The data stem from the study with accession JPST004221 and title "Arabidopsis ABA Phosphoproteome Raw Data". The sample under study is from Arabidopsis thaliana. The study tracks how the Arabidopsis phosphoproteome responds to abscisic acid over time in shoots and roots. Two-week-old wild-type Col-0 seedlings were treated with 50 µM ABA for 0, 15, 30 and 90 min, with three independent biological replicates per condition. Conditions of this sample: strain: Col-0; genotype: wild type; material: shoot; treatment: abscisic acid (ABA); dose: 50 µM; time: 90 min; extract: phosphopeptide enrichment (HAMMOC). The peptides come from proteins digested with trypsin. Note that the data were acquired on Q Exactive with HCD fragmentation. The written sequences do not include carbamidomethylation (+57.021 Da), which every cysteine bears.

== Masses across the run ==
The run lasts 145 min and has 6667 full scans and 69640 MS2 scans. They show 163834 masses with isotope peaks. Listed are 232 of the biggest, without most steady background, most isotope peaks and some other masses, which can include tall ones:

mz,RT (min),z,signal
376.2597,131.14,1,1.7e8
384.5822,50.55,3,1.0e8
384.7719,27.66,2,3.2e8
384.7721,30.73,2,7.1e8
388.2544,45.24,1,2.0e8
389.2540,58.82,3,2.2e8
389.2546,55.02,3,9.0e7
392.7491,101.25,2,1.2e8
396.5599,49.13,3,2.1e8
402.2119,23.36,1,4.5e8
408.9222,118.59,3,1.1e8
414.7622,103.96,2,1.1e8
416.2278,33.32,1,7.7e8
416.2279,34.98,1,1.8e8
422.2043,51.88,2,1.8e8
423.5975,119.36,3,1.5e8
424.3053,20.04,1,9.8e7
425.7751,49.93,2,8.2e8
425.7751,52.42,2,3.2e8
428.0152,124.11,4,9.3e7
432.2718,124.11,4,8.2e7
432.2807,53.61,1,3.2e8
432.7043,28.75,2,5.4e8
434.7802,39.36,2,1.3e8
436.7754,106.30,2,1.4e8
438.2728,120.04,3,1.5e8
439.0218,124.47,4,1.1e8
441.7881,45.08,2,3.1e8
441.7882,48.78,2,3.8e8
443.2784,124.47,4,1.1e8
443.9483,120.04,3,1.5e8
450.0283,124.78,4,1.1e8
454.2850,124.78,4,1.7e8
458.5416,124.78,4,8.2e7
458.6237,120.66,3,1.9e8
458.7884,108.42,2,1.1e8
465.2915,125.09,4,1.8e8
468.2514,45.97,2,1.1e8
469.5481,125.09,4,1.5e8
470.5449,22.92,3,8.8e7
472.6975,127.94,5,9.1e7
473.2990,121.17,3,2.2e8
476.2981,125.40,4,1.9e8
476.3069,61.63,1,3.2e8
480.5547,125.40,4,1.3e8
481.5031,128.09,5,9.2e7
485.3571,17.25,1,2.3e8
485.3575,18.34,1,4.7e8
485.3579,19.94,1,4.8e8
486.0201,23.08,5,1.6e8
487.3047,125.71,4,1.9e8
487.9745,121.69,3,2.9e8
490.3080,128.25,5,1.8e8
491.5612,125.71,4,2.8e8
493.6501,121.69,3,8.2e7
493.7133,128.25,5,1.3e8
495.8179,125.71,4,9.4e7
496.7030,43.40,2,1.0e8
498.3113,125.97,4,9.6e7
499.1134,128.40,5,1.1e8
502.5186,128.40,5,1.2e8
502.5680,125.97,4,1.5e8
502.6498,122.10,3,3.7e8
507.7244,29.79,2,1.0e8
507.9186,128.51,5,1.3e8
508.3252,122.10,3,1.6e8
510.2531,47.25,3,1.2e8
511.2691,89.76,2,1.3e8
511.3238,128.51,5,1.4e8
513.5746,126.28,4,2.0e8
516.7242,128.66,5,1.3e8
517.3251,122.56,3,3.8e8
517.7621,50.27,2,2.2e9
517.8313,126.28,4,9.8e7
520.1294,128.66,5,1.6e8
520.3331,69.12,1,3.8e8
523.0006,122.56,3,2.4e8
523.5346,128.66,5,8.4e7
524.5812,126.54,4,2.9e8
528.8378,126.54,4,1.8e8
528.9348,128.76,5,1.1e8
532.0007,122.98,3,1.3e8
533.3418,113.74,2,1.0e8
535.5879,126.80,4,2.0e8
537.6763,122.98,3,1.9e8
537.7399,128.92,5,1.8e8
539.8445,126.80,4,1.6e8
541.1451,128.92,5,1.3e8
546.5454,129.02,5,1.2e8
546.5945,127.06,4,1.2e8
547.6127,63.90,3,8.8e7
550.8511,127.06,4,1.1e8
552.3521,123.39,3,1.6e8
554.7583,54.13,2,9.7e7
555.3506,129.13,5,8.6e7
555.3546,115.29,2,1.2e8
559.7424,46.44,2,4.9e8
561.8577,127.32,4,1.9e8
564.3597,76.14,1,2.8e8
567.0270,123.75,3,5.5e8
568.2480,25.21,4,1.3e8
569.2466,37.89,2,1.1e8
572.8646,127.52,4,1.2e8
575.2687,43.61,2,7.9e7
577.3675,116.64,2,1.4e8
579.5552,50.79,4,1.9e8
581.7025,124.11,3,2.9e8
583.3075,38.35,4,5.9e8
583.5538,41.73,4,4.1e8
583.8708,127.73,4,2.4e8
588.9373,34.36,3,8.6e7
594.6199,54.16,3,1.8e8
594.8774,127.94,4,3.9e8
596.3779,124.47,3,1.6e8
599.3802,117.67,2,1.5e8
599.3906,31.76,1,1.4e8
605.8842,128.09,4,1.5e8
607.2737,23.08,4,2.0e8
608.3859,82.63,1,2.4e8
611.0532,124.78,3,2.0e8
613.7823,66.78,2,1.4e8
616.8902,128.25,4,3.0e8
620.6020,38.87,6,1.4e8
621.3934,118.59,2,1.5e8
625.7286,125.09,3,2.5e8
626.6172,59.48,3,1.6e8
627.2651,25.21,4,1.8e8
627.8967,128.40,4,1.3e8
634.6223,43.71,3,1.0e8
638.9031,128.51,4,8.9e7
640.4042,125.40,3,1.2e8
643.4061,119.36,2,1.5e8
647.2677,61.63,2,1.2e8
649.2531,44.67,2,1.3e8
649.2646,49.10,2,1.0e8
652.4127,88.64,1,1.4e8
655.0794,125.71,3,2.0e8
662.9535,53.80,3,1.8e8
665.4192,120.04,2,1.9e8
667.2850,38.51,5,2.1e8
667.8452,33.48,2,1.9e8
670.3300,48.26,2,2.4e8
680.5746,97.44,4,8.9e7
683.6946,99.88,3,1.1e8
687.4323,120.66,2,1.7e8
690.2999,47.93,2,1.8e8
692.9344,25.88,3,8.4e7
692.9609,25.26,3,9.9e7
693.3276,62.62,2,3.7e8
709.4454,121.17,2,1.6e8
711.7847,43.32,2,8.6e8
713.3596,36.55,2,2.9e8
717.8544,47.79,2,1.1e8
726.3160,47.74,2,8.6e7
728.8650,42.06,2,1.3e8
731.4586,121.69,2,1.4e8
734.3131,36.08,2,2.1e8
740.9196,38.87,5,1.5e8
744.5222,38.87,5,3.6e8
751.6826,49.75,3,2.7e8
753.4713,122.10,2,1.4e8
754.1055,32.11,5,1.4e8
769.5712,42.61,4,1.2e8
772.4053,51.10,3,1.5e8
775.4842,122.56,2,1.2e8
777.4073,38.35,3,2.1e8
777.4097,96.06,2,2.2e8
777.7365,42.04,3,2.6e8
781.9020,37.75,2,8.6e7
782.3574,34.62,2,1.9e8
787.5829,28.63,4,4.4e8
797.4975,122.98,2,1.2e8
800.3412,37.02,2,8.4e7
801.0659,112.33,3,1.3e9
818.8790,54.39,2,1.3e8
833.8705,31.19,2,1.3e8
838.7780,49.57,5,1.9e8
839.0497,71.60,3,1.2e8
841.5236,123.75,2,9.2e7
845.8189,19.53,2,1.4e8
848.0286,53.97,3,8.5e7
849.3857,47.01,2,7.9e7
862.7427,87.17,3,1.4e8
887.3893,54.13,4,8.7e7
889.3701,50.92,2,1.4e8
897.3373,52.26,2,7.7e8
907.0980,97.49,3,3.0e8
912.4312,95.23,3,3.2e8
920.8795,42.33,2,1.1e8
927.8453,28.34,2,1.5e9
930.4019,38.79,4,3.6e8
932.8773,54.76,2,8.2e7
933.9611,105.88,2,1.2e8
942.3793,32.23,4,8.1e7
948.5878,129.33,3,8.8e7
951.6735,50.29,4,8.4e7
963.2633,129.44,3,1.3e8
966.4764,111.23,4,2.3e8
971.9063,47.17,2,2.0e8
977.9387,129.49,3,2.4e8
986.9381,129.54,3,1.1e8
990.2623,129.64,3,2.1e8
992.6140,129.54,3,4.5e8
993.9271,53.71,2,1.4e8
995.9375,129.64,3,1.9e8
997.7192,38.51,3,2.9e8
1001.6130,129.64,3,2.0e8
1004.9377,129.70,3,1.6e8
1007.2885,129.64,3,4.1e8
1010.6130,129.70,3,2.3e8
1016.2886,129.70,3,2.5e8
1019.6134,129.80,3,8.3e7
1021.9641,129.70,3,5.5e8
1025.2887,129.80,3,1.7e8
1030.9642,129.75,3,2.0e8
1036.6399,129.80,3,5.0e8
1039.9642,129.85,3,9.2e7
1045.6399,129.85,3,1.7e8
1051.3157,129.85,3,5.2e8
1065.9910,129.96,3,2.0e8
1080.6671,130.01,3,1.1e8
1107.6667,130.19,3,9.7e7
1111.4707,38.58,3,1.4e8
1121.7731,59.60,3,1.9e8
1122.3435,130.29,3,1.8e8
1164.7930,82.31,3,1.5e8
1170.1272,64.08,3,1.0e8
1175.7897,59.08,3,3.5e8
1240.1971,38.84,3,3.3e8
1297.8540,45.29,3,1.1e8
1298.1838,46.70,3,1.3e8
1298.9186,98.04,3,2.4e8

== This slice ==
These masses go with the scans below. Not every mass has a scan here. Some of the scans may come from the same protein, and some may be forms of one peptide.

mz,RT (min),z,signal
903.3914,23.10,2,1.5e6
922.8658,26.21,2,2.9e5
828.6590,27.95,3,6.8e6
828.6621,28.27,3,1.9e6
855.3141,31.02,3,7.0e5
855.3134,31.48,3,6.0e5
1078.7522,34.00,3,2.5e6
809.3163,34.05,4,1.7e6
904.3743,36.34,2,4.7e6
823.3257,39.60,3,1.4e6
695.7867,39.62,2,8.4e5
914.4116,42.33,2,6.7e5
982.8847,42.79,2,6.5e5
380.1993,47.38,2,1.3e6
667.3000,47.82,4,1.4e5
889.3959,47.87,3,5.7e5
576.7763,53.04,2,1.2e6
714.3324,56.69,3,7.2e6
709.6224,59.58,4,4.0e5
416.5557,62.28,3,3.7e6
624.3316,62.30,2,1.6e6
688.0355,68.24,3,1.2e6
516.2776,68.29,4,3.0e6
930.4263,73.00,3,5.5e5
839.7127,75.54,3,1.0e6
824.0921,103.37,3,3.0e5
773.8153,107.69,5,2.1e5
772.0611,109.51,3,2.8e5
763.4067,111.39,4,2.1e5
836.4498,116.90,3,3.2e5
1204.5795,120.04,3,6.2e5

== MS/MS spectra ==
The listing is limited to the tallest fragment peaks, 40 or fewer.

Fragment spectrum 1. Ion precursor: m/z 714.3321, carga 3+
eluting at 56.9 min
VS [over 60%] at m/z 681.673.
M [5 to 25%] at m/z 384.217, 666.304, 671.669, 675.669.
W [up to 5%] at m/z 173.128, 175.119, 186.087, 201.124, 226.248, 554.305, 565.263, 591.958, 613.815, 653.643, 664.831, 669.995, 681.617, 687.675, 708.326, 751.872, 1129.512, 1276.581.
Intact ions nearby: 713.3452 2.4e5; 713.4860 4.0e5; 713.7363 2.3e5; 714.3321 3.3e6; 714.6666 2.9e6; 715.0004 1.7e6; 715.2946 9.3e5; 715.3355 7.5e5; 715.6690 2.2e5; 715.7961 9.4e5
Candidate: LSS[+79.9663]RDFESLGSDGRPGPQR, 80%; LS[+79.9663]SRDFESLGSDGRPGPQR, 5%
Matched peaks under the best match:
a2 173.128
y1 175.119
b2 201.124
y7^2 384.217
y5 554.305
y16^3 591.958
y12^2 613.815
parent-98^3 681.673
parent-18^3 708.326
y14^2 751.872
b12-98 1276.581

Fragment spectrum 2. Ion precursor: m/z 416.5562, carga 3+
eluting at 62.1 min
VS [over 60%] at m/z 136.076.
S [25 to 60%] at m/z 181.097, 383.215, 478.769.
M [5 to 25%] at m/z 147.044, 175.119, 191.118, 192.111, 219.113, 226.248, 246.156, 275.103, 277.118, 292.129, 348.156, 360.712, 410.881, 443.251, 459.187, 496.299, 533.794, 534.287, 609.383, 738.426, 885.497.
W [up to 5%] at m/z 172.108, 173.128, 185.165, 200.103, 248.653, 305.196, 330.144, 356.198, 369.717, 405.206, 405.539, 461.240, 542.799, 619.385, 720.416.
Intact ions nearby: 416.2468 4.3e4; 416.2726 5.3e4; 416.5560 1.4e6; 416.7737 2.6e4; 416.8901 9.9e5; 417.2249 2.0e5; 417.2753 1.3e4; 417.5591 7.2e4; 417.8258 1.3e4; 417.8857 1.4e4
Candidate: YQAFELIHAR, 99%
Matched peaks:
imm. Y 136.076
int(QA-28) 172.108
y1 175.119
int(AF-28) 191.118
y3^2 192.111
int(QA) 200.103
int(AF) 219.113
y2 246.156
y4^2 248.653
b2-17 275.103
int(FE) 277.118
b2 292.129
y5^2 305.196
int(AFE-18) 330.144
int(AFE) 348.156
y6-18^2 360.712
y6^2 369.717
y3 383.215
parent-17^3 410.881
y7^2 443.251
int(AFEL) 461.240
y8^2 478.769
y4 496.299
y9-18^2 533.794
y9-17^2 534.287
y9^2 542.799
y5 609.383
y6-18 720.416
y6 738.426
y7 885.497

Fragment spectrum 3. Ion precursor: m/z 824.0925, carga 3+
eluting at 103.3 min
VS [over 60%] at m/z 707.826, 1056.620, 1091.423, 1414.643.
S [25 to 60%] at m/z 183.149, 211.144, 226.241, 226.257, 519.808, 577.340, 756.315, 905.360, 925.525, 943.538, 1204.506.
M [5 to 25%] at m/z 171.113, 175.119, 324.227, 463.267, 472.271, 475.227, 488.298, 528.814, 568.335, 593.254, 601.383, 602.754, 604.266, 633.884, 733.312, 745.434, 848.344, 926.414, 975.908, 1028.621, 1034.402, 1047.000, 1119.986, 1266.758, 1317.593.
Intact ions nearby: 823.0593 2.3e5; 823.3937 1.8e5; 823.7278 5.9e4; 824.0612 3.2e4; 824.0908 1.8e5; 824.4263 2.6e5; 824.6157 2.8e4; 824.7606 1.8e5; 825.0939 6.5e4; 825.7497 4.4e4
Candidate: RFAILSGPTIPIIGEGDEEANDR, 99%
Matched peaks:
int(IG) 171.113
y1 175.119
int(IP-28) 183.149
int(IP) 211.144
int(IPI) 324.227
b9-18^2 463.267
b9^2 472.271
y4 475.227
b4 488.298
b10-18^2 519.808
b10^2 528.814
b11-18^2 568.335
b11^2 577.340
b5 601.383
y11^2 602.754
y5 604.266
b12^2 633.884
y13^2 707.826
y6 733.312
b7 745.434
y7 848.344
y8 905.360
b9-18 925.525
b9 943.538
a10 1028.621
y9 1034.402
b10 1056.620
y10 1091.423
y11 1204.506
b12 1266.758
y12 1317.593
y13 1414.643

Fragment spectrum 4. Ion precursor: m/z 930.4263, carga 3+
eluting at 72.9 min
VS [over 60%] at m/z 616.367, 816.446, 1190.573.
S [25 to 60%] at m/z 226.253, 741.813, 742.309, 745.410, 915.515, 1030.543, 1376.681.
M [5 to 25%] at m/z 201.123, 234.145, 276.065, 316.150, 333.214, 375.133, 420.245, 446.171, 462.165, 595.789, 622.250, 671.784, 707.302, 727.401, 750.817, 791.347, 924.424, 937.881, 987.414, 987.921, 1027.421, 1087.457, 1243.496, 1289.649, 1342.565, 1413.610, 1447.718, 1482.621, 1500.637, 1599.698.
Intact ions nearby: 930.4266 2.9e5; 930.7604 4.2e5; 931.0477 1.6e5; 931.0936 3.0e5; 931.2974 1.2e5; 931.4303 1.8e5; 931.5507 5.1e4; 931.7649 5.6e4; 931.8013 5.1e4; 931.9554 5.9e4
Candidate: IASEM[+15.9949]S[+79.9663]PSKSEVASVCDVAEPVSVSK, 70%; IAS[+79.9663]EM[+15.9949]SPSKSEVASVCDVAEPVSVSK, 15%; IASEM[+15.9949]SPS[+79.9663]KSEVASVCDVAEPVSVSK, 10%
Matched peaks under the best match:
y2 234.145
int(CD) 276.065
int(SEV) 316.150
y3 333.214
int(VCD) 375.133
y4 420.245
int(CDVA) 446.171
int(SVCD) 462.165
y11^2 595.789
y6 616.367
b11^2 622.250
b12^2 671.784
b13^2 707.302
y7-18 727.401
b14-18^2 741.813
b14-17^2 742.309
y7 745.410
b14^2 750.817
b15-18^2 791.347
y8 816.446
y9 915.515
parent-18^3 924.424
b17^2 937.881
b18^2 987.414
b18^2 isotope 987.921
b9 1027.421
y10 1030.543
b20^2 1087.457
y11 1190.573
b11 1243.496
y12 1289.649
b12 1342.565
y13 1376.681
b13 1413.610
y14 1447.718
b14-18 1482.621
b14 1500.637
b15 1599.698

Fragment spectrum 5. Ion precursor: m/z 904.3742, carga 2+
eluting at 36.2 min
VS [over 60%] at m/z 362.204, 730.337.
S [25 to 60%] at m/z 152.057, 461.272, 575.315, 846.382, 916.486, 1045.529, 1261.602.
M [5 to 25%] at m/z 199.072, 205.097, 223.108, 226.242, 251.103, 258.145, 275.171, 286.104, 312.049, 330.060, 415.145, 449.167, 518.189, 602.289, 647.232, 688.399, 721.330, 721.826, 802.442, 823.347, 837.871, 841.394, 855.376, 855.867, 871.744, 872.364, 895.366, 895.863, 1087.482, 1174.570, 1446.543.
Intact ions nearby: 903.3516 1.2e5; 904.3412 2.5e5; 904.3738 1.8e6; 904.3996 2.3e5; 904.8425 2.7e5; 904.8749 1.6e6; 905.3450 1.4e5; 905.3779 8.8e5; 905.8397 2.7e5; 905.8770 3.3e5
Candidate: YSS[+79.9663]ESEENNLNVSQK, 98%
Matched peaks:
a2 223.108
b2 251.103
y2-17 258.145
y2 275.171
y3 362.204
b4-98 449.167
y4 461.272
y5 575.315
y6 688.399
y13-98^2 730.337
y7 802.442
parent-98^2 855.376
parent-18^2 895.366
parent-17^2 895.863
y8 916.486
y9 1045.529
y10 1174.570
y11 1261.602
b12 1446.543

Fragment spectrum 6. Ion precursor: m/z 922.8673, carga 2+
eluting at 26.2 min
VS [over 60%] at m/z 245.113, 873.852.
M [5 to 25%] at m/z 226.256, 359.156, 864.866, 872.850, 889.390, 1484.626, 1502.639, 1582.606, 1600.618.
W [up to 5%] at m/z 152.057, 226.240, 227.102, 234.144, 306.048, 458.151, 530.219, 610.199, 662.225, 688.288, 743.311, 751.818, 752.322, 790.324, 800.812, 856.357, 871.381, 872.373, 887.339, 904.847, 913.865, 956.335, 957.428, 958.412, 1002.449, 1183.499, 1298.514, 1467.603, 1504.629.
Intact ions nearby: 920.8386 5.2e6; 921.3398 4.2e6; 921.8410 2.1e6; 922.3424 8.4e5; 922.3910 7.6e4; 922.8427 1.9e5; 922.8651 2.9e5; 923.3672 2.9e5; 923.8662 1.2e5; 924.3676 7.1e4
Candidate: EGSDSADKVS[+79.9663]TGTGGGNPE, 65%; EGSDSADKVST[+79.9663]GTGGGNPE, 30%
Matched peaks under the best match:
y2-18 227.102
y2 245.113
y3 359.156
b5-18 458.151
y6 530.219
b7 662.225
y8 688.288
b17-98^2 751.818
b17-98^2 isotope 752.322
b8 790.324
b17^2 800.812
b9-18 871.381
b9-17 872.373
b9 889.390
parent-18^2 913.865
y10 956.335
y11-98 957.428
b10-98 958.412
y12 1183.499
y13 1298.514
b17-98 1502.639
b17-18 1582.606
b17 1600.618

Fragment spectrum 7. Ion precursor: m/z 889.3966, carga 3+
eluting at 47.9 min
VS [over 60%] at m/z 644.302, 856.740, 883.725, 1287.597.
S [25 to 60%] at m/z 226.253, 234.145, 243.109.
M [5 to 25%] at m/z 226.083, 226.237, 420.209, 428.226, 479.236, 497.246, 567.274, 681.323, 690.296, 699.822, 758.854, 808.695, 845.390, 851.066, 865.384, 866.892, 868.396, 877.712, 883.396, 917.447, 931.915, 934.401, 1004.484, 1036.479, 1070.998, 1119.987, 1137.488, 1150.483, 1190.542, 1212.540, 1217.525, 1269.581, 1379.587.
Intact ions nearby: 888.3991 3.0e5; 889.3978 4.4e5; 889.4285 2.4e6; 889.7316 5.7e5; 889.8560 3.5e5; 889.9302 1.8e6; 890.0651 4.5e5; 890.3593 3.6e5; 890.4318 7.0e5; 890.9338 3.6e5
Candidate: NQGKS[+79.9663]PLETDTQPGESHVNFGESK, 99%
Matched peaks:
b2-17 226.083
y2 234.145
b2 243.109
y4 420.209
b4 428.226
b5-98 497.246
y5 567.274
y12^2 644.302
y6 681.323
b12^2 690.296
y13-17^2 699.822
y14^2 758.854
y22^3 808.695
parent-98^3 856.740
y16^2 866.892
parent-18^3 883.396
parent-17^3 883.725
y8 917.447
b8 934.401
y9 1004.484
y19^2 1036.479
y20-98^2 1070.998
y20^2 1119.987
b10 1150.483
y11 1190.542
y22^2 1212.540
y12-18 1269.581
y12 1287.597
b12 1379.587

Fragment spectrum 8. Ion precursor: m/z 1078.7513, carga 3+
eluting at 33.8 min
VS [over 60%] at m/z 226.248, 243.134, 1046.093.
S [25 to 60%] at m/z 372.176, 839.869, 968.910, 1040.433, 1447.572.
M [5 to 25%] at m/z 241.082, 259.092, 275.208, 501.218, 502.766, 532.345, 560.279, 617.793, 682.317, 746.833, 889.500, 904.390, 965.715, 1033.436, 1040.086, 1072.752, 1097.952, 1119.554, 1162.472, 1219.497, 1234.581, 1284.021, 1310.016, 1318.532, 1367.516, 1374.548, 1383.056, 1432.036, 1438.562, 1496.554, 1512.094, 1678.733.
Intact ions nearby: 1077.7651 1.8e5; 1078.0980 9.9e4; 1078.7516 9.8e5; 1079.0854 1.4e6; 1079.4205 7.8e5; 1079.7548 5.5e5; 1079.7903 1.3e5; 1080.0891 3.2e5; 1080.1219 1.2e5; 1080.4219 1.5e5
Candidate: IEEES[+79.9663]ENEEEEEGEEEDDDEEVKEKK, 99%
Matched peaks:
int(EE-18) 241.082
b2 243.134
int(EE) 259.092
y2 275.208
b3 372.176
b4 501.218
y8^2 502.766
y4 532.345
y9^2 560.279
y10^2 617.793
y11^2 682.317
y12^2 746.833
y14^2 839.869
y7 889.500
y15^2 904.390
y16^2 968.910
y17^2 1033.436
parent-98^3 1046.093
parent-18^3 1072.752
y18^2 1097.952
y9 1119.554
y19^2 1162.472
y20^2 1219.497
y10 1234.581
y21^2 1284.021
y22-98^2 1318.532
y22^2 1367.516
y23-98^2 1383.056
y23^2 1432.036
y24-98^2 1447.572
y24^2 1496.554
y25-98^2 1512.094
y14 1678.733

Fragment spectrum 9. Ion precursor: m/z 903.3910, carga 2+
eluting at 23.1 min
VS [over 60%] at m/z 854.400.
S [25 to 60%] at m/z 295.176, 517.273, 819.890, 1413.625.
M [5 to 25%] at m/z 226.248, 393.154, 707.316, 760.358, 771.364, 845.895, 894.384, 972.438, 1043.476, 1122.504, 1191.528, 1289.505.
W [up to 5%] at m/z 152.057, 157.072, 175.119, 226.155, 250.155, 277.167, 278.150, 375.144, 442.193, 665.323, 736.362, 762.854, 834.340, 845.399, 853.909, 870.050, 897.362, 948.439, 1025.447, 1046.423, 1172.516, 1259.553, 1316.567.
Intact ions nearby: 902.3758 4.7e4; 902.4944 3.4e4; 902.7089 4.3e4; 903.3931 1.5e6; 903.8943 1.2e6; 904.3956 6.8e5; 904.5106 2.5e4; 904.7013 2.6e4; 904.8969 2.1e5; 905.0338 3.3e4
Candidate: S[+79.9663]PKPGSEAPDQDPGSTR, 99%
Matched peaks:
y1 175.119
int(PK) 226.155
b3-98 295.176
b3-18 375.144
b3 393.154
int(PGSEA) 442.193
y5 517.273
b7-98 665.323
y14^2 707.316
b8-98 736.362
y7 760.358
y15-17^2 762.854
y15^2 771.364
y16^2 819.890
b8 834.340
parent-98^2 854.400
parent-18^2 894.384
b10-98 948.439
y9 972.438
y10 1043.476
b10 1046.423
y11 1172.516
b12-98 1191.528
y12 1259.553
b12 1289.505
y13 1316.567
y14 1413.625

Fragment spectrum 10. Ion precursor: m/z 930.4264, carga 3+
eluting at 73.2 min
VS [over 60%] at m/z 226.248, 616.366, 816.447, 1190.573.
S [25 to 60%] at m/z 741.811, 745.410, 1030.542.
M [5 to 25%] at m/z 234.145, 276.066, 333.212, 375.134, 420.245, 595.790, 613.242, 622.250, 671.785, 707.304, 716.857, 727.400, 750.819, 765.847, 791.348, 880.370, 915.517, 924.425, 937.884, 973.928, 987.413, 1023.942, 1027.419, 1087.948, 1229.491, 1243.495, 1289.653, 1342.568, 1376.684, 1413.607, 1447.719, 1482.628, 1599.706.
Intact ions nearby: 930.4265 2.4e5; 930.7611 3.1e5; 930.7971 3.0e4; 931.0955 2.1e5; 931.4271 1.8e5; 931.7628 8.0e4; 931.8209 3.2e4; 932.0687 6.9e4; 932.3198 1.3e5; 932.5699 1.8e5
Candidate: IASEM[+15.9949]S[+79.9663]PSKSEVASVCDVAEPVSVSK, 70%; IAS[+79.9663]EM[+15.9949]SPSKSEVASVCDVAEPVSVSK, 15%; IASEM[+15.9949]SPS[+79.9663]KSEVASVCDVAEPVSVSK, 10%
Matched peaks under the best match:
y2 234.145
int(CD) 276.066
y3 333.212
int(VCD) 375.134
y4 420.245
y11^2 595.790
b11-18^2 613.242
y6 616.366
b11^2 622.250
b12^2 671.785
b13^2 707.304
y7-18 727.400
b14-18^2 741.811
y7 745.410
b14^2 750.819
b15-18^2 791.348
y8 816.447
b16^2 880.370
y9 915.517
parent-18^3 924.425
b17^2 937.884
b18^2 987.413
b9 1027.419
y10 1030.542
y11 1190.573
b11 1243.495
y12 1289.653
b12 1342.568
y13 1376.684
b13 1413.607
y14 1447.719
b14-18 1482.628
b15 1599.706

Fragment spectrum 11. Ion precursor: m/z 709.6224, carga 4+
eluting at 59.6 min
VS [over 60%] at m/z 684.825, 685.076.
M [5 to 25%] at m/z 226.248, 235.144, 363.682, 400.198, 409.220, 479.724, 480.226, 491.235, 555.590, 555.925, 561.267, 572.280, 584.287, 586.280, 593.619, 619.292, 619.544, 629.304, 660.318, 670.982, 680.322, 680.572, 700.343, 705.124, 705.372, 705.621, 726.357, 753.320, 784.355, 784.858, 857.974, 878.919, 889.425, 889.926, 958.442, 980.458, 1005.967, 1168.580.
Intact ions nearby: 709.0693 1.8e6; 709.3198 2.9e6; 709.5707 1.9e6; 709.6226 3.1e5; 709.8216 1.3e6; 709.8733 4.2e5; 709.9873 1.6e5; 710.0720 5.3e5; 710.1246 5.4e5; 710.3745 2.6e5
Candidate: IKKPILLIHGEEDNNPGTLTM[+15.9949]QSDR, 60%; something unlisted, 40%
Matched peaks:
y10^2 561.267
parent-18^4 705.124
parent-17^4 705.372
parent-17^4 isotope 705.621
y6 753.320
b15^2 857.974

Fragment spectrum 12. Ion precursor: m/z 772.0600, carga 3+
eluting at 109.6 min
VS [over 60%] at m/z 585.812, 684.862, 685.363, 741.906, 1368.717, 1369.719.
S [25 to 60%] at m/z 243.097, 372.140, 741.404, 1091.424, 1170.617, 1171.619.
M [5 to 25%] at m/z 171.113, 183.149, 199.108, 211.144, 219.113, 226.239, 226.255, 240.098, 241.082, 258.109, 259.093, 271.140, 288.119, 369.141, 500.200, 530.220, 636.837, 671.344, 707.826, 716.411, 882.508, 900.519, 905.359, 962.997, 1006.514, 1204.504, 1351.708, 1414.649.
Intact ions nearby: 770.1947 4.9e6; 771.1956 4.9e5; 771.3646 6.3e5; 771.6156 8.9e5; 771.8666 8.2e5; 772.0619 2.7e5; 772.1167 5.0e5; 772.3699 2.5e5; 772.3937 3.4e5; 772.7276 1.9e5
Against scan 3, the neutral mass is about 156.10 Da lighter. Recurring here: scan 3's y8, y10, y11, y13 and y13^2. Moved by the same mass: scan 3's b10 to 900.519 (b9 here).
Candidate: FAILSGPTIPIIGEGDEEANDR, 60%; something unlisted, 40%
Matched peaks:
b2 219.113
y13^2 707.826
b9-18 882.508
b9 900.519
y8 905.359
y10 1091.424
y11 1204.504
y13 1414.649

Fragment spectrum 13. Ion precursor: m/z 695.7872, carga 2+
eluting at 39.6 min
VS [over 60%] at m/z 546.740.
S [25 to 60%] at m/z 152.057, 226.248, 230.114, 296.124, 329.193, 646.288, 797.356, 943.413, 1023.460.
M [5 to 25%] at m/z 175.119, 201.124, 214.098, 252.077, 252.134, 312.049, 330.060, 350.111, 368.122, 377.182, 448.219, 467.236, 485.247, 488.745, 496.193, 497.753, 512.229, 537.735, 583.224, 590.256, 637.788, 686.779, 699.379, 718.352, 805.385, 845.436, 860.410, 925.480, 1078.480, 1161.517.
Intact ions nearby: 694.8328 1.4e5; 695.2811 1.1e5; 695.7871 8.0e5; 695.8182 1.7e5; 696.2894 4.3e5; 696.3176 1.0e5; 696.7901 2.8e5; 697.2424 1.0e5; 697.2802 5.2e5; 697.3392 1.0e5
Candidate: ISS[+79.9663]PETISS[+79.9663]PGR, 95%
Matched peaks:
y1 175.119
b2 201.124
y3 329.193
b3-18 350.111
b3 368.122
y5-98 485.247
y4 496.193
y9^2 512.229
y10-98^2 546.740
y5 583.224
y11-98^2 590.256
parent-18^2 686.779
y7-98 699.379
y7 797.356
y9-98 925.480
y9 1023.460

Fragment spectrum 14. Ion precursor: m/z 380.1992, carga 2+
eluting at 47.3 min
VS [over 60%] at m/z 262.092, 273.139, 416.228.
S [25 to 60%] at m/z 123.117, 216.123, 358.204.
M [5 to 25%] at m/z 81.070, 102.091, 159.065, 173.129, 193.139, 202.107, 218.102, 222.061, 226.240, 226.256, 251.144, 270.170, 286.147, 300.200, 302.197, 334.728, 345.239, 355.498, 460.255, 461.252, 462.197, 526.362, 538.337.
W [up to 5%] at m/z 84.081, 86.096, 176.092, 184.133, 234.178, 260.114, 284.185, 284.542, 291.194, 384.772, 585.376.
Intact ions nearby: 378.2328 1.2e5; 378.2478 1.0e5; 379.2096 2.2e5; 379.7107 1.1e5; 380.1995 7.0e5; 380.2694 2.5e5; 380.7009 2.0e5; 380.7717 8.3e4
Candidate: not identified

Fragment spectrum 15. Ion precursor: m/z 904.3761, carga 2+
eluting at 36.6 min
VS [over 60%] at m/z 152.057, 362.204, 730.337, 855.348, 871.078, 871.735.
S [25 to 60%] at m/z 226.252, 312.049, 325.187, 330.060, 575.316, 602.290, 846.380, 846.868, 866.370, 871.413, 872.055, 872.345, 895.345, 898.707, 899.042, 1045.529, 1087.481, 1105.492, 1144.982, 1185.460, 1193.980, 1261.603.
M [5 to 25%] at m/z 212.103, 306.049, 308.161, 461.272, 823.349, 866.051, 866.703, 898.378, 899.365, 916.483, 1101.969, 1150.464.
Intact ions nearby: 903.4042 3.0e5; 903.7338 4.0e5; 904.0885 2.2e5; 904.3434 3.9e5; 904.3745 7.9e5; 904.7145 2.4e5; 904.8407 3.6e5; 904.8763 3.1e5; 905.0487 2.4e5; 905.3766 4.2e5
Same precursor as scan 5 and at about the same time. The peaks in common include that scan's y3, y4, y5, y8, y9 and y11.
Candidate: YSS[+79.9663]ESEENNLNVSQK, 80%; YS[+79.9663]SESEENNLNVSQK, 10%; YSSES[+79.9663]EENNLNVSQK, 5%
Matched peaks under the best match:
y3 362.204
y4 461.272
y5 575.316
y13-98^2 730.337
y8 916.483
y9 1045.529
y11 1261.603

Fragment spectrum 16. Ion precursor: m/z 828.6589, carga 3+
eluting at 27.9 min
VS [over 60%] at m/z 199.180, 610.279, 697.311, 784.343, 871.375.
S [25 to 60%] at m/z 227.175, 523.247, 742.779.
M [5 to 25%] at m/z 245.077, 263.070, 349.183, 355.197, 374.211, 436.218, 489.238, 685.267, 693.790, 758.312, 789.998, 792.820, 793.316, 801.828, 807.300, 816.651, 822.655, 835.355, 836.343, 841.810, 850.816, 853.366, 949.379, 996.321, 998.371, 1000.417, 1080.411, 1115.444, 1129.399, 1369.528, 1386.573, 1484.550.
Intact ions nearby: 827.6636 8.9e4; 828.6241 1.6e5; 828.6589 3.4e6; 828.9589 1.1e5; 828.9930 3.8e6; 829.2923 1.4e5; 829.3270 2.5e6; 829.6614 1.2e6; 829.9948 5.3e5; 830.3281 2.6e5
Candidate: IIM[+15.9949]DPEKS[+79.9663]EDDDESSSSSSSSR, 99%
Matched peaks:
a2 199.180
b2 227.175
int(ED) 245.077
int(M[+15.9949]D) 263.070
y3 349.183
int(PEK) 355.197
b3 374.211
y4 436.218
b4 489.238
y5 523.247
y6 610.279
b11^2 685.267
b12-98^2 693.790
y7 697.311
b12^2 742.779
b13-98^2 758.312
y8 784.343
b14-98^2 801.828
b13^2 807.300
parent-18^3 822.655
b14-18^2 841.810
b14^2 850.816
y9-18 853.366
y9 871.375
y18-98^2 949.379
y18^2 998.371
y10 1000.417
y20-98^2 1080.411
y11 1115.444
y20^2 1129.399
b11 1369.528
b12-98 1386.573
b12 1484.550

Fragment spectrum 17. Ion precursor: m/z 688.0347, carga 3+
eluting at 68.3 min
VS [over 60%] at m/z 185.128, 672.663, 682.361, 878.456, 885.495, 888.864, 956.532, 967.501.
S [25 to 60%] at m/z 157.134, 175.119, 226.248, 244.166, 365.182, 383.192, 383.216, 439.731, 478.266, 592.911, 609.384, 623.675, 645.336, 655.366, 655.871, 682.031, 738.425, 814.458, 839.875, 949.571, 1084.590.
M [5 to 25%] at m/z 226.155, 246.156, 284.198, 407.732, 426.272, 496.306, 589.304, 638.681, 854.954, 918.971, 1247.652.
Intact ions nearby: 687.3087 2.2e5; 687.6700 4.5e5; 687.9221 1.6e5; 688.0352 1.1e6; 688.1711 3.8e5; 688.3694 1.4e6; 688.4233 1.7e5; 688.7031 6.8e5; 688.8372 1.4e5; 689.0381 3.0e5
Compared with scan 2, the neutral mass is about 814.44 Da heavier. Shared peaks include scan 2's y1, y2, y3, y5, y6 and y7.
Candidate: KPENFAKYQAFELIHAR, 99%
Matched peaks:
y1 175.119
b2 226.155
y2 246.156
y3 383.216
b10^2 589.304
y5 609.384
y16^3 645.336
parent-18^3 682.031
parent-17^3 682.361
y6 738.425
y7 885.495
y15^2 918.971
y8 956.532
y16^2 967.501
y9 1084.590
y10 1247.652

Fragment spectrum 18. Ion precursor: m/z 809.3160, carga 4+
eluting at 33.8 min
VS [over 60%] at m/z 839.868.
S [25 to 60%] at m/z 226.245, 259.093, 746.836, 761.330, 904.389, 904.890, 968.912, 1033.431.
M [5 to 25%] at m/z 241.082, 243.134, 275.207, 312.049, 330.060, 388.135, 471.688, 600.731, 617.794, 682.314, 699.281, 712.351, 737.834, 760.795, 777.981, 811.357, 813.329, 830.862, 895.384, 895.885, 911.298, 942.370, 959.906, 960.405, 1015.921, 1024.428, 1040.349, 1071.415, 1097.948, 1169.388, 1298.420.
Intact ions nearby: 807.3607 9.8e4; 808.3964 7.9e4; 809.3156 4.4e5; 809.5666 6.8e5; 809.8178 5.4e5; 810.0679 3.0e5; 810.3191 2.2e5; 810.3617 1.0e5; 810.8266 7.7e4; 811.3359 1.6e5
The same neutral mass as scan 8, in a different charge state and at about the same time. Recurring here: scan 8's y10^2, y11^2, y12^2, y14^2, y15^2, y16^2, y17^2 and y18^2.
Candidate: IEEES[+79.9663]ENEEEEEGEEEDDDEEVKEKK, 99%
Matched peaks:
int(EE-18) 241.082
b2 243.134
int(EE) 259.093
y2 275.207
int(EEE) 388.135
y10^2 617.794
y11^2 682.314
b6-98 699.281
y12-18^2 737.834
y12^2 746.836
y13^2 811.357
y20^3 813.329
y14-18^2 830.862
y14^2 839.868
y15-18^2 895.384
y15-18^2 isotope 895.885
y15^2 904.389
y15^2 isotope 904.890
b7 911.298
b8-98 942.370
y16-18^2 959.906
y16-17^2 960.405
y16^2 968.912
y17-18^2 1024.428
y17^2 1033.431
b8 1040.349
b9-98 1071.415
y18^2 1097.948
b9 1169.388
b10 1298.420

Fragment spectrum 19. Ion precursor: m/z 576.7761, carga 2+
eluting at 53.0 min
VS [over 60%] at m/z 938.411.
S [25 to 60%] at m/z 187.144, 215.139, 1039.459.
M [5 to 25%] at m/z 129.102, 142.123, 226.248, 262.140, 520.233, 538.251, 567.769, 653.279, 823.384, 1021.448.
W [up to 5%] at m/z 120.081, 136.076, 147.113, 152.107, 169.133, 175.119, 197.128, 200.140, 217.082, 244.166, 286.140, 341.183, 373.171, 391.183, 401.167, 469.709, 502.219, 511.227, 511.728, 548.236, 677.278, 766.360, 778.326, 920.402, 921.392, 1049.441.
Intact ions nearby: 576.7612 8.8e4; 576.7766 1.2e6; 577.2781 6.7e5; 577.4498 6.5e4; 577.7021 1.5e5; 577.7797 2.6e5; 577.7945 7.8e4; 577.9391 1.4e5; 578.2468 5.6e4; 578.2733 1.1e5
Candidate: ITN[+0.9840]GLDFEDK, 99%
Matched peaks:
imm. F 120.081
y1-18 129.102
y1 147.113
a2 187.144
b2-18 197.128
b2 215.139
int(TN[+0.9840]) 217.082
y2 262.140
int(N[+0.9840]GL) 286.140
y3-18 373.171
y3 391.183
int(N[+0.9840]GLD) 401.167
y8^2 469.709
y9-18^2 511.227
y9-18^2 isotope 511.728
y9^2 520.233
y4 538.251
parent-18^2 567.769
y5 653.279
y6 766.360
y7 823.384
y8-18 920.402
y8-17 921.392
y8 938.411
y9-18 1021.448
y9 1039.459

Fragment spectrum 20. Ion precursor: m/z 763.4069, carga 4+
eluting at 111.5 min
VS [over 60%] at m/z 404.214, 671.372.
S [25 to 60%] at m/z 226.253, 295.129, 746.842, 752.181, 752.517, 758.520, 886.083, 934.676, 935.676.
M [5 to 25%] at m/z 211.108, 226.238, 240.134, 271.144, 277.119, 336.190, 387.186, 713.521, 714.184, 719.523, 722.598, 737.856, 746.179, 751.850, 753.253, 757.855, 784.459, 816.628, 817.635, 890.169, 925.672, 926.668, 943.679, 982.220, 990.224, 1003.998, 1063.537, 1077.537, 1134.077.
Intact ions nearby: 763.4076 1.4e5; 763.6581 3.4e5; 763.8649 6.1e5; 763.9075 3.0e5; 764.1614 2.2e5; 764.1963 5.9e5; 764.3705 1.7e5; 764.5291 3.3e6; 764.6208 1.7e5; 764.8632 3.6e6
Candidate: YQAFELIHARW[+3.9949]AM[+15.9949]LGAAGFIIPEALNK, 35%; something unlisted, 65%
Matched peaks:
y6^2 336.190
y6 671.372
y7 784.459
b18^2 1003.998
b19^2 1077.537
b20^2 1134.077

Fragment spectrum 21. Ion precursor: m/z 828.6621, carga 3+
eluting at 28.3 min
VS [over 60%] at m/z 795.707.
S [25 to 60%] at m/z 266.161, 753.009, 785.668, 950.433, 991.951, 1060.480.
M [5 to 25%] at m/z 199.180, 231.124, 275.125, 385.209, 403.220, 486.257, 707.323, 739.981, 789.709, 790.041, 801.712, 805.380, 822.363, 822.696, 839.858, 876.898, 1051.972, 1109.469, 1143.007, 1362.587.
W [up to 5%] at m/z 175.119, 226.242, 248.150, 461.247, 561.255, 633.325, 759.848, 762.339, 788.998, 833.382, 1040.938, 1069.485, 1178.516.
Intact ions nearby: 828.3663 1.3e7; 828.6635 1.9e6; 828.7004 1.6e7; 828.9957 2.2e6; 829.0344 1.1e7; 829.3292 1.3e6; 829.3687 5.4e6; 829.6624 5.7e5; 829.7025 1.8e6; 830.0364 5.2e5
Candidate: IIM[+15.9949]DPEKSEDDDESSSSSS[+79.9663]SSR, 10%; IIM[+15.9949]DPEKSEDDDESSS[+79.9663]SSSSSR, 5%; IIM[+15.9949]DPEKSEDDDES[+79.9663]SSSSSSSR, 5%; IIM[+15.9949]DPEKSEDDDESSSSS[+79.9663]SSSR, 5%; something unlisted, 75%
Matched peaks under the best match:
y1 175.119
a2 199.180

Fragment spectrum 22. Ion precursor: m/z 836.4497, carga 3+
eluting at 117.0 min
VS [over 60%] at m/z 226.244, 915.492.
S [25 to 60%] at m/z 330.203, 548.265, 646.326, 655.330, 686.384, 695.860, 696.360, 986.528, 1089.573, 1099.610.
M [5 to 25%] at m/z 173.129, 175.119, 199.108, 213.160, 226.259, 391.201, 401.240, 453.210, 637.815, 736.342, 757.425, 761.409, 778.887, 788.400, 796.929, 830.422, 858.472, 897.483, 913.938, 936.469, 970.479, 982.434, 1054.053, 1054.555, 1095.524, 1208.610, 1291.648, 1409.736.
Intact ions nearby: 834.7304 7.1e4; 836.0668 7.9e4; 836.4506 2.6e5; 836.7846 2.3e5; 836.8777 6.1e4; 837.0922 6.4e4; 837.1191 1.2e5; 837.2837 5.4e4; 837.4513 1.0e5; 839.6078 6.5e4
Candidate: HLSDPFGNNLLTVIAGTAERAPTL, 99%
Matched peaks:
int(PT) 199.108
int(VI) 213.160
y3 330.203
y4 401.240
b4 453.210
b10^2 548.265
b12-18^2 646.326
b12^2 655.330
y6 686.384
b13-18^2 695.860
b13-18^2 isotope 696.360
b7-18 736.342
y7 757.425
b14^2 761.409
b15^2 796.929
y8 858.472
y9-18 897.483
y9 915.492
b9 982.434
y10 986.528
b20^2 1054.053
b20^2 isotope 1054.555
b21^2 1089.573
b10 1095.524
y11 1099.610
b11 1208.610
b12-18 1291.648

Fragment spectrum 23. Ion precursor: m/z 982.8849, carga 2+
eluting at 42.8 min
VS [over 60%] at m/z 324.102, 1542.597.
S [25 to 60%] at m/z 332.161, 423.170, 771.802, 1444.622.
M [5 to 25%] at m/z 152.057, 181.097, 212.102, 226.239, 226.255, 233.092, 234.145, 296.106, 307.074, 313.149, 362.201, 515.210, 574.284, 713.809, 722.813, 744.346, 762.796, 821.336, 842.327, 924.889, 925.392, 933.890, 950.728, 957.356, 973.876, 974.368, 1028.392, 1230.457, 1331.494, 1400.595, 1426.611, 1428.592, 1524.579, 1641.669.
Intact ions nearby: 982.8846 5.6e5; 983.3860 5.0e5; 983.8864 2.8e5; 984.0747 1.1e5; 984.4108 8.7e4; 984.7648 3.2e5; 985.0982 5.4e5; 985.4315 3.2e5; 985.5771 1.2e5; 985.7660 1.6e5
Candidate: YCVPNTSDADTS[+79.9663]PDQSK, 85%; YCVPNTSDADT[+79.9663]SPDQSK, 10%
Matched peaks under the best match:
int(PN) 212.102
y2 234.145
a2 296.106
int(PNT) 313.149
b2 324.102
y3 362.201
b3 423.170
int(PNTSD) 515.210
y5 574.284
y14-98^2 722.813
y7-98 744.346
y14-18^2 762.796
y14^2 771.802
y15^2 821.336
y7 842.327
parent-98^2 933.890
y8 957.356
parent-18^2 973.876
parent-17^2 974.368
y9 1028.392
y11 1230.457
y12 1331.494
y14-98 1444.622
y14-18 1524.579
y14 1542.597
y15 1641.669

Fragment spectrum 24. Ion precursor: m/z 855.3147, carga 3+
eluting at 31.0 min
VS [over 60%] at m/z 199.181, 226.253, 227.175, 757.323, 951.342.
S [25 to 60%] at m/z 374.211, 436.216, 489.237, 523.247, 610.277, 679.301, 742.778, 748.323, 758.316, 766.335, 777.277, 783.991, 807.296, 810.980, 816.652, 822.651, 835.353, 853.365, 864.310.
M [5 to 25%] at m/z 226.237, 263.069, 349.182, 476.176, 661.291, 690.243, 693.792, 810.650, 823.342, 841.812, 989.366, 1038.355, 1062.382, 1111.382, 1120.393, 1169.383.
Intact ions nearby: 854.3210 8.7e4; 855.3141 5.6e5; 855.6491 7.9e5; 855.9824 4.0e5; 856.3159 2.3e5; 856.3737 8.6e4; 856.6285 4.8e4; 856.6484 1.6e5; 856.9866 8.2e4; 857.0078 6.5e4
Relative to scan 16, the neutral mass is about 79.97 Da heavier. The peaks in common include that scan's b3, b4, b12^2, b13^2, y3, y4, y5 and y6. Shifted by that mass, divided by the ion's charge: that scan's y7 to 777.277, y8 to 864.310, y9 to 951.342, y18^2 to 1038.355, y20^2 to 1169.383.
Candidate: IIM[+15.9949]DPEKS[+79.9663]EDDDESSS[+79.9663]SSSSSR, 60%; IIM[+15.9949]DPEKS[+79.9663]EDDDESSSS[+79.9663]SSSSR, 35%
Matched peaks under the best match:
a2 199.181
b2 227.175
int(M[+15.9949]D) 263.069
y3 349.182
b3 374.211
y4 436.216
y9^2 476.176
b4 489.237
y5 523.247
y6 610.277
y7-98 679.301
b12-98^2 693.792
b12^2 742.778
b13-98^2 758.316
y8-98 766.335
y7 777.277
b13^2 807.296
parent-98^3 822.651
b14-18^2 841.812
y9-98 853.365
y8 864.310
y9 951.342
y18-98^2 989.366
y18^2 1038.355
y10-18 1062.382
y20-98^2 1120.393
y20^2 1169.383

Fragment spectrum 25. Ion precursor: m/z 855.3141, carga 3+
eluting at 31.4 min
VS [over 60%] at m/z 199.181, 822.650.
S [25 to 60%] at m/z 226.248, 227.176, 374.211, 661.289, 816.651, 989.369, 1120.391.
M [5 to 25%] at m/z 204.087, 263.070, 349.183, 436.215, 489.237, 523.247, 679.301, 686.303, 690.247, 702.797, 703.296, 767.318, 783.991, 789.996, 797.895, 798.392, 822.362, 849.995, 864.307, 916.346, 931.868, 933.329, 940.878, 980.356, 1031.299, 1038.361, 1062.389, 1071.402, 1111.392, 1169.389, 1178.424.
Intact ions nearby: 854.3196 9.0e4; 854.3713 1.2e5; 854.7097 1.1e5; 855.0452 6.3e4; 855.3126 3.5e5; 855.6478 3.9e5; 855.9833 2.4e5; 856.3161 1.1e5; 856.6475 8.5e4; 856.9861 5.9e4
Against scan 16, this peptide measures about 79.97 Da heavier. Recurring here: scan 16's b2, b3, b4, y3, y4 and y5. Moved by the same mass, divided by the ion's charge: scan 16's y6 to 690.247, y8 to 864.307, y18^2 to 1038.361, y20^2 to 1169.389.
Candidate: IIM[+15.9949]DPEKSEDDDES[+79.9663]SSS[+79.9663]SSSSR, 50%; IIM[+15.9949]DPEKSEDDDESS[+79.9663]SS[+79.9663]SSSSR, 20%; IIM[+15.9949]DPEKSEDDDES[+79.9663]SS[+79.9663]SSSSSR, 10%; IIM[+15.9949]DPEKSEDDDESS[+79.9663]S[+79.9663]SSSSSR, 5%
Matched peaks under the best match:
a2 199.181
b2 227.176
int(M[+15.9949]D) 263.070
y3 349.183
b3 374.211
y4 436.215
b4 489.237
y5 523.247
y7-98 679.301
int(PEKSED) 686.303
y6 690.247
b12^2 702.797
b12^2 isotope 703.296
b13^2 767.318
parent-98^3 822.650
y8 864.307
y9-98 933.329
y18-98^2 989.369
y9 1031.299
y18^2 1038.361
y20-98^2 1120.391
y20^2 1169.389

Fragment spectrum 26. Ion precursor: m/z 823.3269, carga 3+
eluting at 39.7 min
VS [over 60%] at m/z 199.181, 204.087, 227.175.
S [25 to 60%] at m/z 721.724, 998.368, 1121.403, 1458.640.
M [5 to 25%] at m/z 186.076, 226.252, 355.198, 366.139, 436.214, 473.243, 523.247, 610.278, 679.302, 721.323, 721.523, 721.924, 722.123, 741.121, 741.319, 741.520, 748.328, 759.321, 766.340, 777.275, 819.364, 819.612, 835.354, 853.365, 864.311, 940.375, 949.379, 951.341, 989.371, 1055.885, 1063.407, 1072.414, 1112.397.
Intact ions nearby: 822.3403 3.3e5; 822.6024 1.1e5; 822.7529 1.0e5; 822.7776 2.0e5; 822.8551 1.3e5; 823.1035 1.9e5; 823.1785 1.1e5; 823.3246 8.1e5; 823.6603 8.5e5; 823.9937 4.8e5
Relative to scan 16, this peptide measures about 16.00 Da lighter. Recurring here: scan 16's b2, y4, y5, y6 and y18^2. Shifted by that mass, divided by the ion's charge: that scan's b4 to 473.243, y20^2 to 1121.403.
Candidate: IIMDPEKSEDDDESSS[+79.9663]SSSSSR, 85%; something unlisted, 15%
Matched peaks:
a2 199.181
b2 227.175
int(PEK) 355.198
y4 436.214
b4 473.243
y5 523.247
y6 610.278
y7-98 679.302
b13^2 759.321
y8-98 766.340
y7 777.275
y9-98 853.365
y8 864.311
y18-98^2 949.379
y9 951.341
y18-18^2 989.371
y18^2 998.368
y19^2 1055.885
y20-98^2 1072.414
y20-18^2 1112.397
y20^2 1121.403

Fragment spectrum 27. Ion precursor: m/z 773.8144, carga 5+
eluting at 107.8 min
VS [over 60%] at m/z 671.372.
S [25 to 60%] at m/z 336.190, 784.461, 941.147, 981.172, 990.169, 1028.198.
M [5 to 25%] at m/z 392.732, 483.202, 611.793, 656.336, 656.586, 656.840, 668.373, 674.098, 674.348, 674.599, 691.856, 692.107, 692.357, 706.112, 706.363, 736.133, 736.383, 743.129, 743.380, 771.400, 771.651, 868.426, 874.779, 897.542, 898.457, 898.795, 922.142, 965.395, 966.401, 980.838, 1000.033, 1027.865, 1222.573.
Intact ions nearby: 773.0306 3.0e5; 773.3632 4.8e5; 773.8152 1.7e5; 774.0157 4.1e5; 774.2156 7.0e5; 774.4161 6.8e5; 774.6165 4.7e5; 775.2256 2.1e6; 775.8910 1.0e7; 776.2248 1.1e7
Candidate: KPENFAKYQAFELIHARW[+3.9949]AM[+15.9949]LGAAGFIIPEALNK, 25%; something unlisted, 75%
Matched peaks:
y6^2 336.190
y7^2 392.732
y6 671.372
y7 784.461
b22^3 874.779
y8 897.542
b23^3 898.457
b23^3 isotope 898.795
b24^3 922.142
b25^3 941.147
b26^3 990.169
b27^3 1027.865
b27^3 isotope 1028.198

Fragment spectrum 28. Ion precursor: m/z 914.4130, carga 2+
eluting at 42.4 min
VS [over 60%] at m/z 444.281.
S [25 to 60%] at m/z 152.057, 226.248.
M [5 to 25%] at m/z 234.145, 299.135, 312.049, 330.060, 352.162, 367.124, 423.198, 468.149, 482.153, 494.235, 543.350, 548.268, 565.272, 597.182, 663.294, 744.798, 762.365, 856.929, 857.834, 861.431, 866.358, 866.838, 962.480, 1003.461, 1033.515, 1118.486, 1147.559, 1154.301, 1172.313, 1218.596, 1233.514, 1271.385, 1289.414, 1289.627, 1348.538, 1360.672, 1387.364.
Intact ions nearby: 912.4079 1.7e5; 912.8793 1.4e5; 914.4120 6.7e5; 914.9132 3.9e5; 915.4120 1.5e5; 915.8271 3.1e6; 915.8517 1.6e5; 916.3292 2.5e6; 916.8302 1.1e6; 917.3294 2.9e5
Candidate: ASS[+79.9663]AAAAANATVVDSNAEK, 60%; AS[+79.9663]SAAAAANATVVDSNAEK, 35%
Matched peaks under the best match:
b4-98 299.135
b5 468.149
y5 548.268
y11-18^2 565.272
y6 663.294
y7 762.365
y8 861.431
y9 962.480
y10 1033.515
y11 1147.559
y12 1218.596
y13 1289.627
y14 1360.672

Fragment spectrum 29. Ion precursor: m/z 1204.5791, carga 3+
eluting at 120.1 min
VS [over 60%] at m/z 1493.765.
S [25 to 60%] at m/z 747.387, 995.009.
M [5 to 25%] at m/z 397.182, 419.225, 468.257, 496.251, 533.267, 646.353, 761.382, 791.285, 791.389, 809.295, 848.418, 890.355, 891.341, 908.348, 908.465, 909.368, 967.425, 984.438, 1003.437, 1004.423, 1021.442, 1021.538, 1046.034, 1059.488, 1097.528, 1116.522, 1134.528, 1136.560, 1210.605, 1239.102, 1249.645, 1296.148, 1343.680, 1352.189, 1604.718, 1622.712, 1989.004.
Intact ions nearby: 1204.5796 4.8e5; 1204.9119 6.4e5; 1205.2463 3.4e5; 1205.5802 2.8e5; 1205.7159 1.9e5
Candidate: ENDEGTYVLLN[+0.9840]GSGATPQGNVPFLDLFDINTGNK isolated at M+1, 90%
Matched peaks:
int(PQGN) 397.182
y4 419.225
int(PQGNV) 496.251
y5 533.267
y6 646.353
y13^2 747.387
y7 761.382
b7-18 791.285
b7 809.295
b8-18 890.355
b8-17 891.341
y18^2 995.009
b9-18 1003.437
b9-17 1004.423
b9 1021.442
y9 1021.538
b10-18 1116.522
b10 1134.528
y10 1136.560
y24^2 1239.102
y11 1249.645
y26-17^2 1343.680
y26^2 1352.189
y13 1493.765
b16-18 1604.718
b16 1622.712
y18 1989.004

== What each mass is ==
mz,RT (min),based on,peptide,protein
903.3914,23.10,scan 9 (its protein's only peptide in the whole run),S[+79.9663]PKPGSEAPDQDPGSTR,TCP23 (rests on one peptide)
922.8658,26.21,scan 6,EGSDSADKVS[+79.9663]TGTGGGNPE (site uncertain),GEP
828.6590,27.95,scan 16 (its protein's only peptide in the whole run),IIM[+15.9949]DPEKS[+79.9663]EDDDESSSSSSSSR,STL2P (rests on one peptide)
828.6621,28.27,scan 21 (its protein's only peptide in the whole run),IIM[+15.9949]DPEKSEDDDESSSSSS[+79.9663]SSR (only a guess),"STL2P, if the peptide is right (rests on one peptide)"
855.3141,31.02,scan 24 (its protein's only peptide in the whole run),IIM[+15.9949]DPEKS[+79.9663]EDDDESSS[+79.9663]SSSSSR (site uncertain),STL2P (rests on one peptide)
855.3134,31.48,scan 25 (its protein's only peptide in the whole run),IIM[+15.9949]DPEKSEDDDES[+79.9663]SSS[+79.9663]SSSSR (site uncertain),STL2P (rests on one peptide)
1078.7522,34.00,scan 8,IEEES[+79.9663]ENEEEEEGEEEDDDEEVKEKK,TPLATE
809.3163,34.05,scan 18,IEEES[+79.9663]ENEEEEEGEEEDDDEEVKEKK,TPLATE
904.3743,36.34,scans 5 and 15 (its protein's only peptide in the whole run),YSS[+79.9663]ESEENNLNVSQK,BIG (rests on one peptide)
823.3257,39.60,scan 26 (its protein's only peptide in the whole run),IIMDPEKSEDDDESSS[+79.9663]SSSSSR,STL2P (rests on one peptide)
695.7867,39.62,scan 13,ISS[+79.9663]PETISS[+79.9663]PGR,MBD9
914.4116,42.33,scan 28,ASS[+79.9663]AAAAANATVVDSNAEK (site uncertain),TPLATE
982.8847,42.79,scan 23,YCVPNTSDADTS[+79.9663]PDQSK (site uncertain),GEP
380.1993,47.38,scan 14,unknown,-
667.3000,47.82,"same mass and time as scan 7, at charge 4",NQGKS[+79.9663]PLETDTQPGESHVNFGESK,MBD9
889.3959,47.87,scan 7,NQGKS[+79.9663]PLETDTQPGESHVNFGESK,MBD9
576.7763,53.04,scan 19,ITN[+0.9840]GLDFEDK,LHCB5
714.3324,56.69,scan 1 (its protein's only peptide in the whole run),LSS[+79.9663]RDFESLGSDGRPGPQR (site uncertain),Y14 (rests on one peptide)
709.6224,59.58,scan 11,IKKPILLIHGEEDNNPGTLTM[+15.9949]QSDR (uncertain),"GEP, if the peptide is right"
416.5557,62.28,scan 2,YQAFELIHAR,LHCB5
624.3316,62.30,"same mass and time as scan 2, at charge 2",YQAFELIHAR,LHCB5
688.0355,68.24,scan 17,KPENFAKYQAFELIHAR,LHCB5
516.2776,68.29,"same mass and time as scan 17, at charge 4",KPENFAKYQAFELIHAR,LHCB5
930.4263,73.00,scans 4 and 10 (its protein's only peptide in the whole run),IASEM[+15.9949]S[+79.9663]PSKSEVASVCDVAEPVSVSK (site uncertain),Ribosomal RNA processing protein 1 homolog (A0A178U9N3) (rests on one peptide)
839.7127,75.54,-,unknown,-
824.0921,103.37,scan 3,RFAILSGPTIPIIGEGDEEANDR,GEP
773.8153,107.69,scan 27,KPENFAKYQAFELIHARW[+3.9949]AM[+15.9949]LGAAGFIIPEALNK (only a guess),"LHCB5, if the peptide is right"
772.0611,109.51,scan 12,FAILSGPTIPIIGEGDEEANDR (uncertain),"GEP, if the peptide is right"
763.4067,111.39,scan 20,YQAFELIHARW[+3.9949]AM[+15.9949]LGAAGFIIPEALNK (only a guess),"LHCB5, if the peptide is right"
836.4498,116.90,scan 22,HLSDPFGNNLLTVIAGTAERAPTL,LHCB5
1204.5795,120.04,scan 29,ENDEGTYVLLN[+0.9840]GSGATPQGNVPFLDLFDINTGNK isolated at M+1,GEP

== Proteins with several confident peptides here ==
- Scans 2, 17, 19 and 22: 4 peptides of Chlorophyll a-b binding protein CP26, chloroplastic (LHCB5, Q9XF89). These scans cover residues 103-119, 190-199 and 257-280 of its 280 residues. Scans 20 and 27 may belong here too.
- Scans 3, 6, 23 and 29: 4 peptides of Probable glutamyl endopeptidase, chloroplastic (GEP, Q8VZF3). These scans cover residues 544-577, 725-747 and 910-945 of its 960 residues. Scans 11 and 12 may belong here too.
- Scans 7 and 13: 2 peptides of Methyl-CpG-binding domain-containing protein 9 (MBD9, Q9SGH2). These scans cover residues 1500-1535 of its 2176 residues.
- Scans 8, 18 and 28: 2 peptides of Protein TPLATE (TPLATE, F4J8D3). These scans cover residues 276-294 and 1096-1121 of its 1176 residues.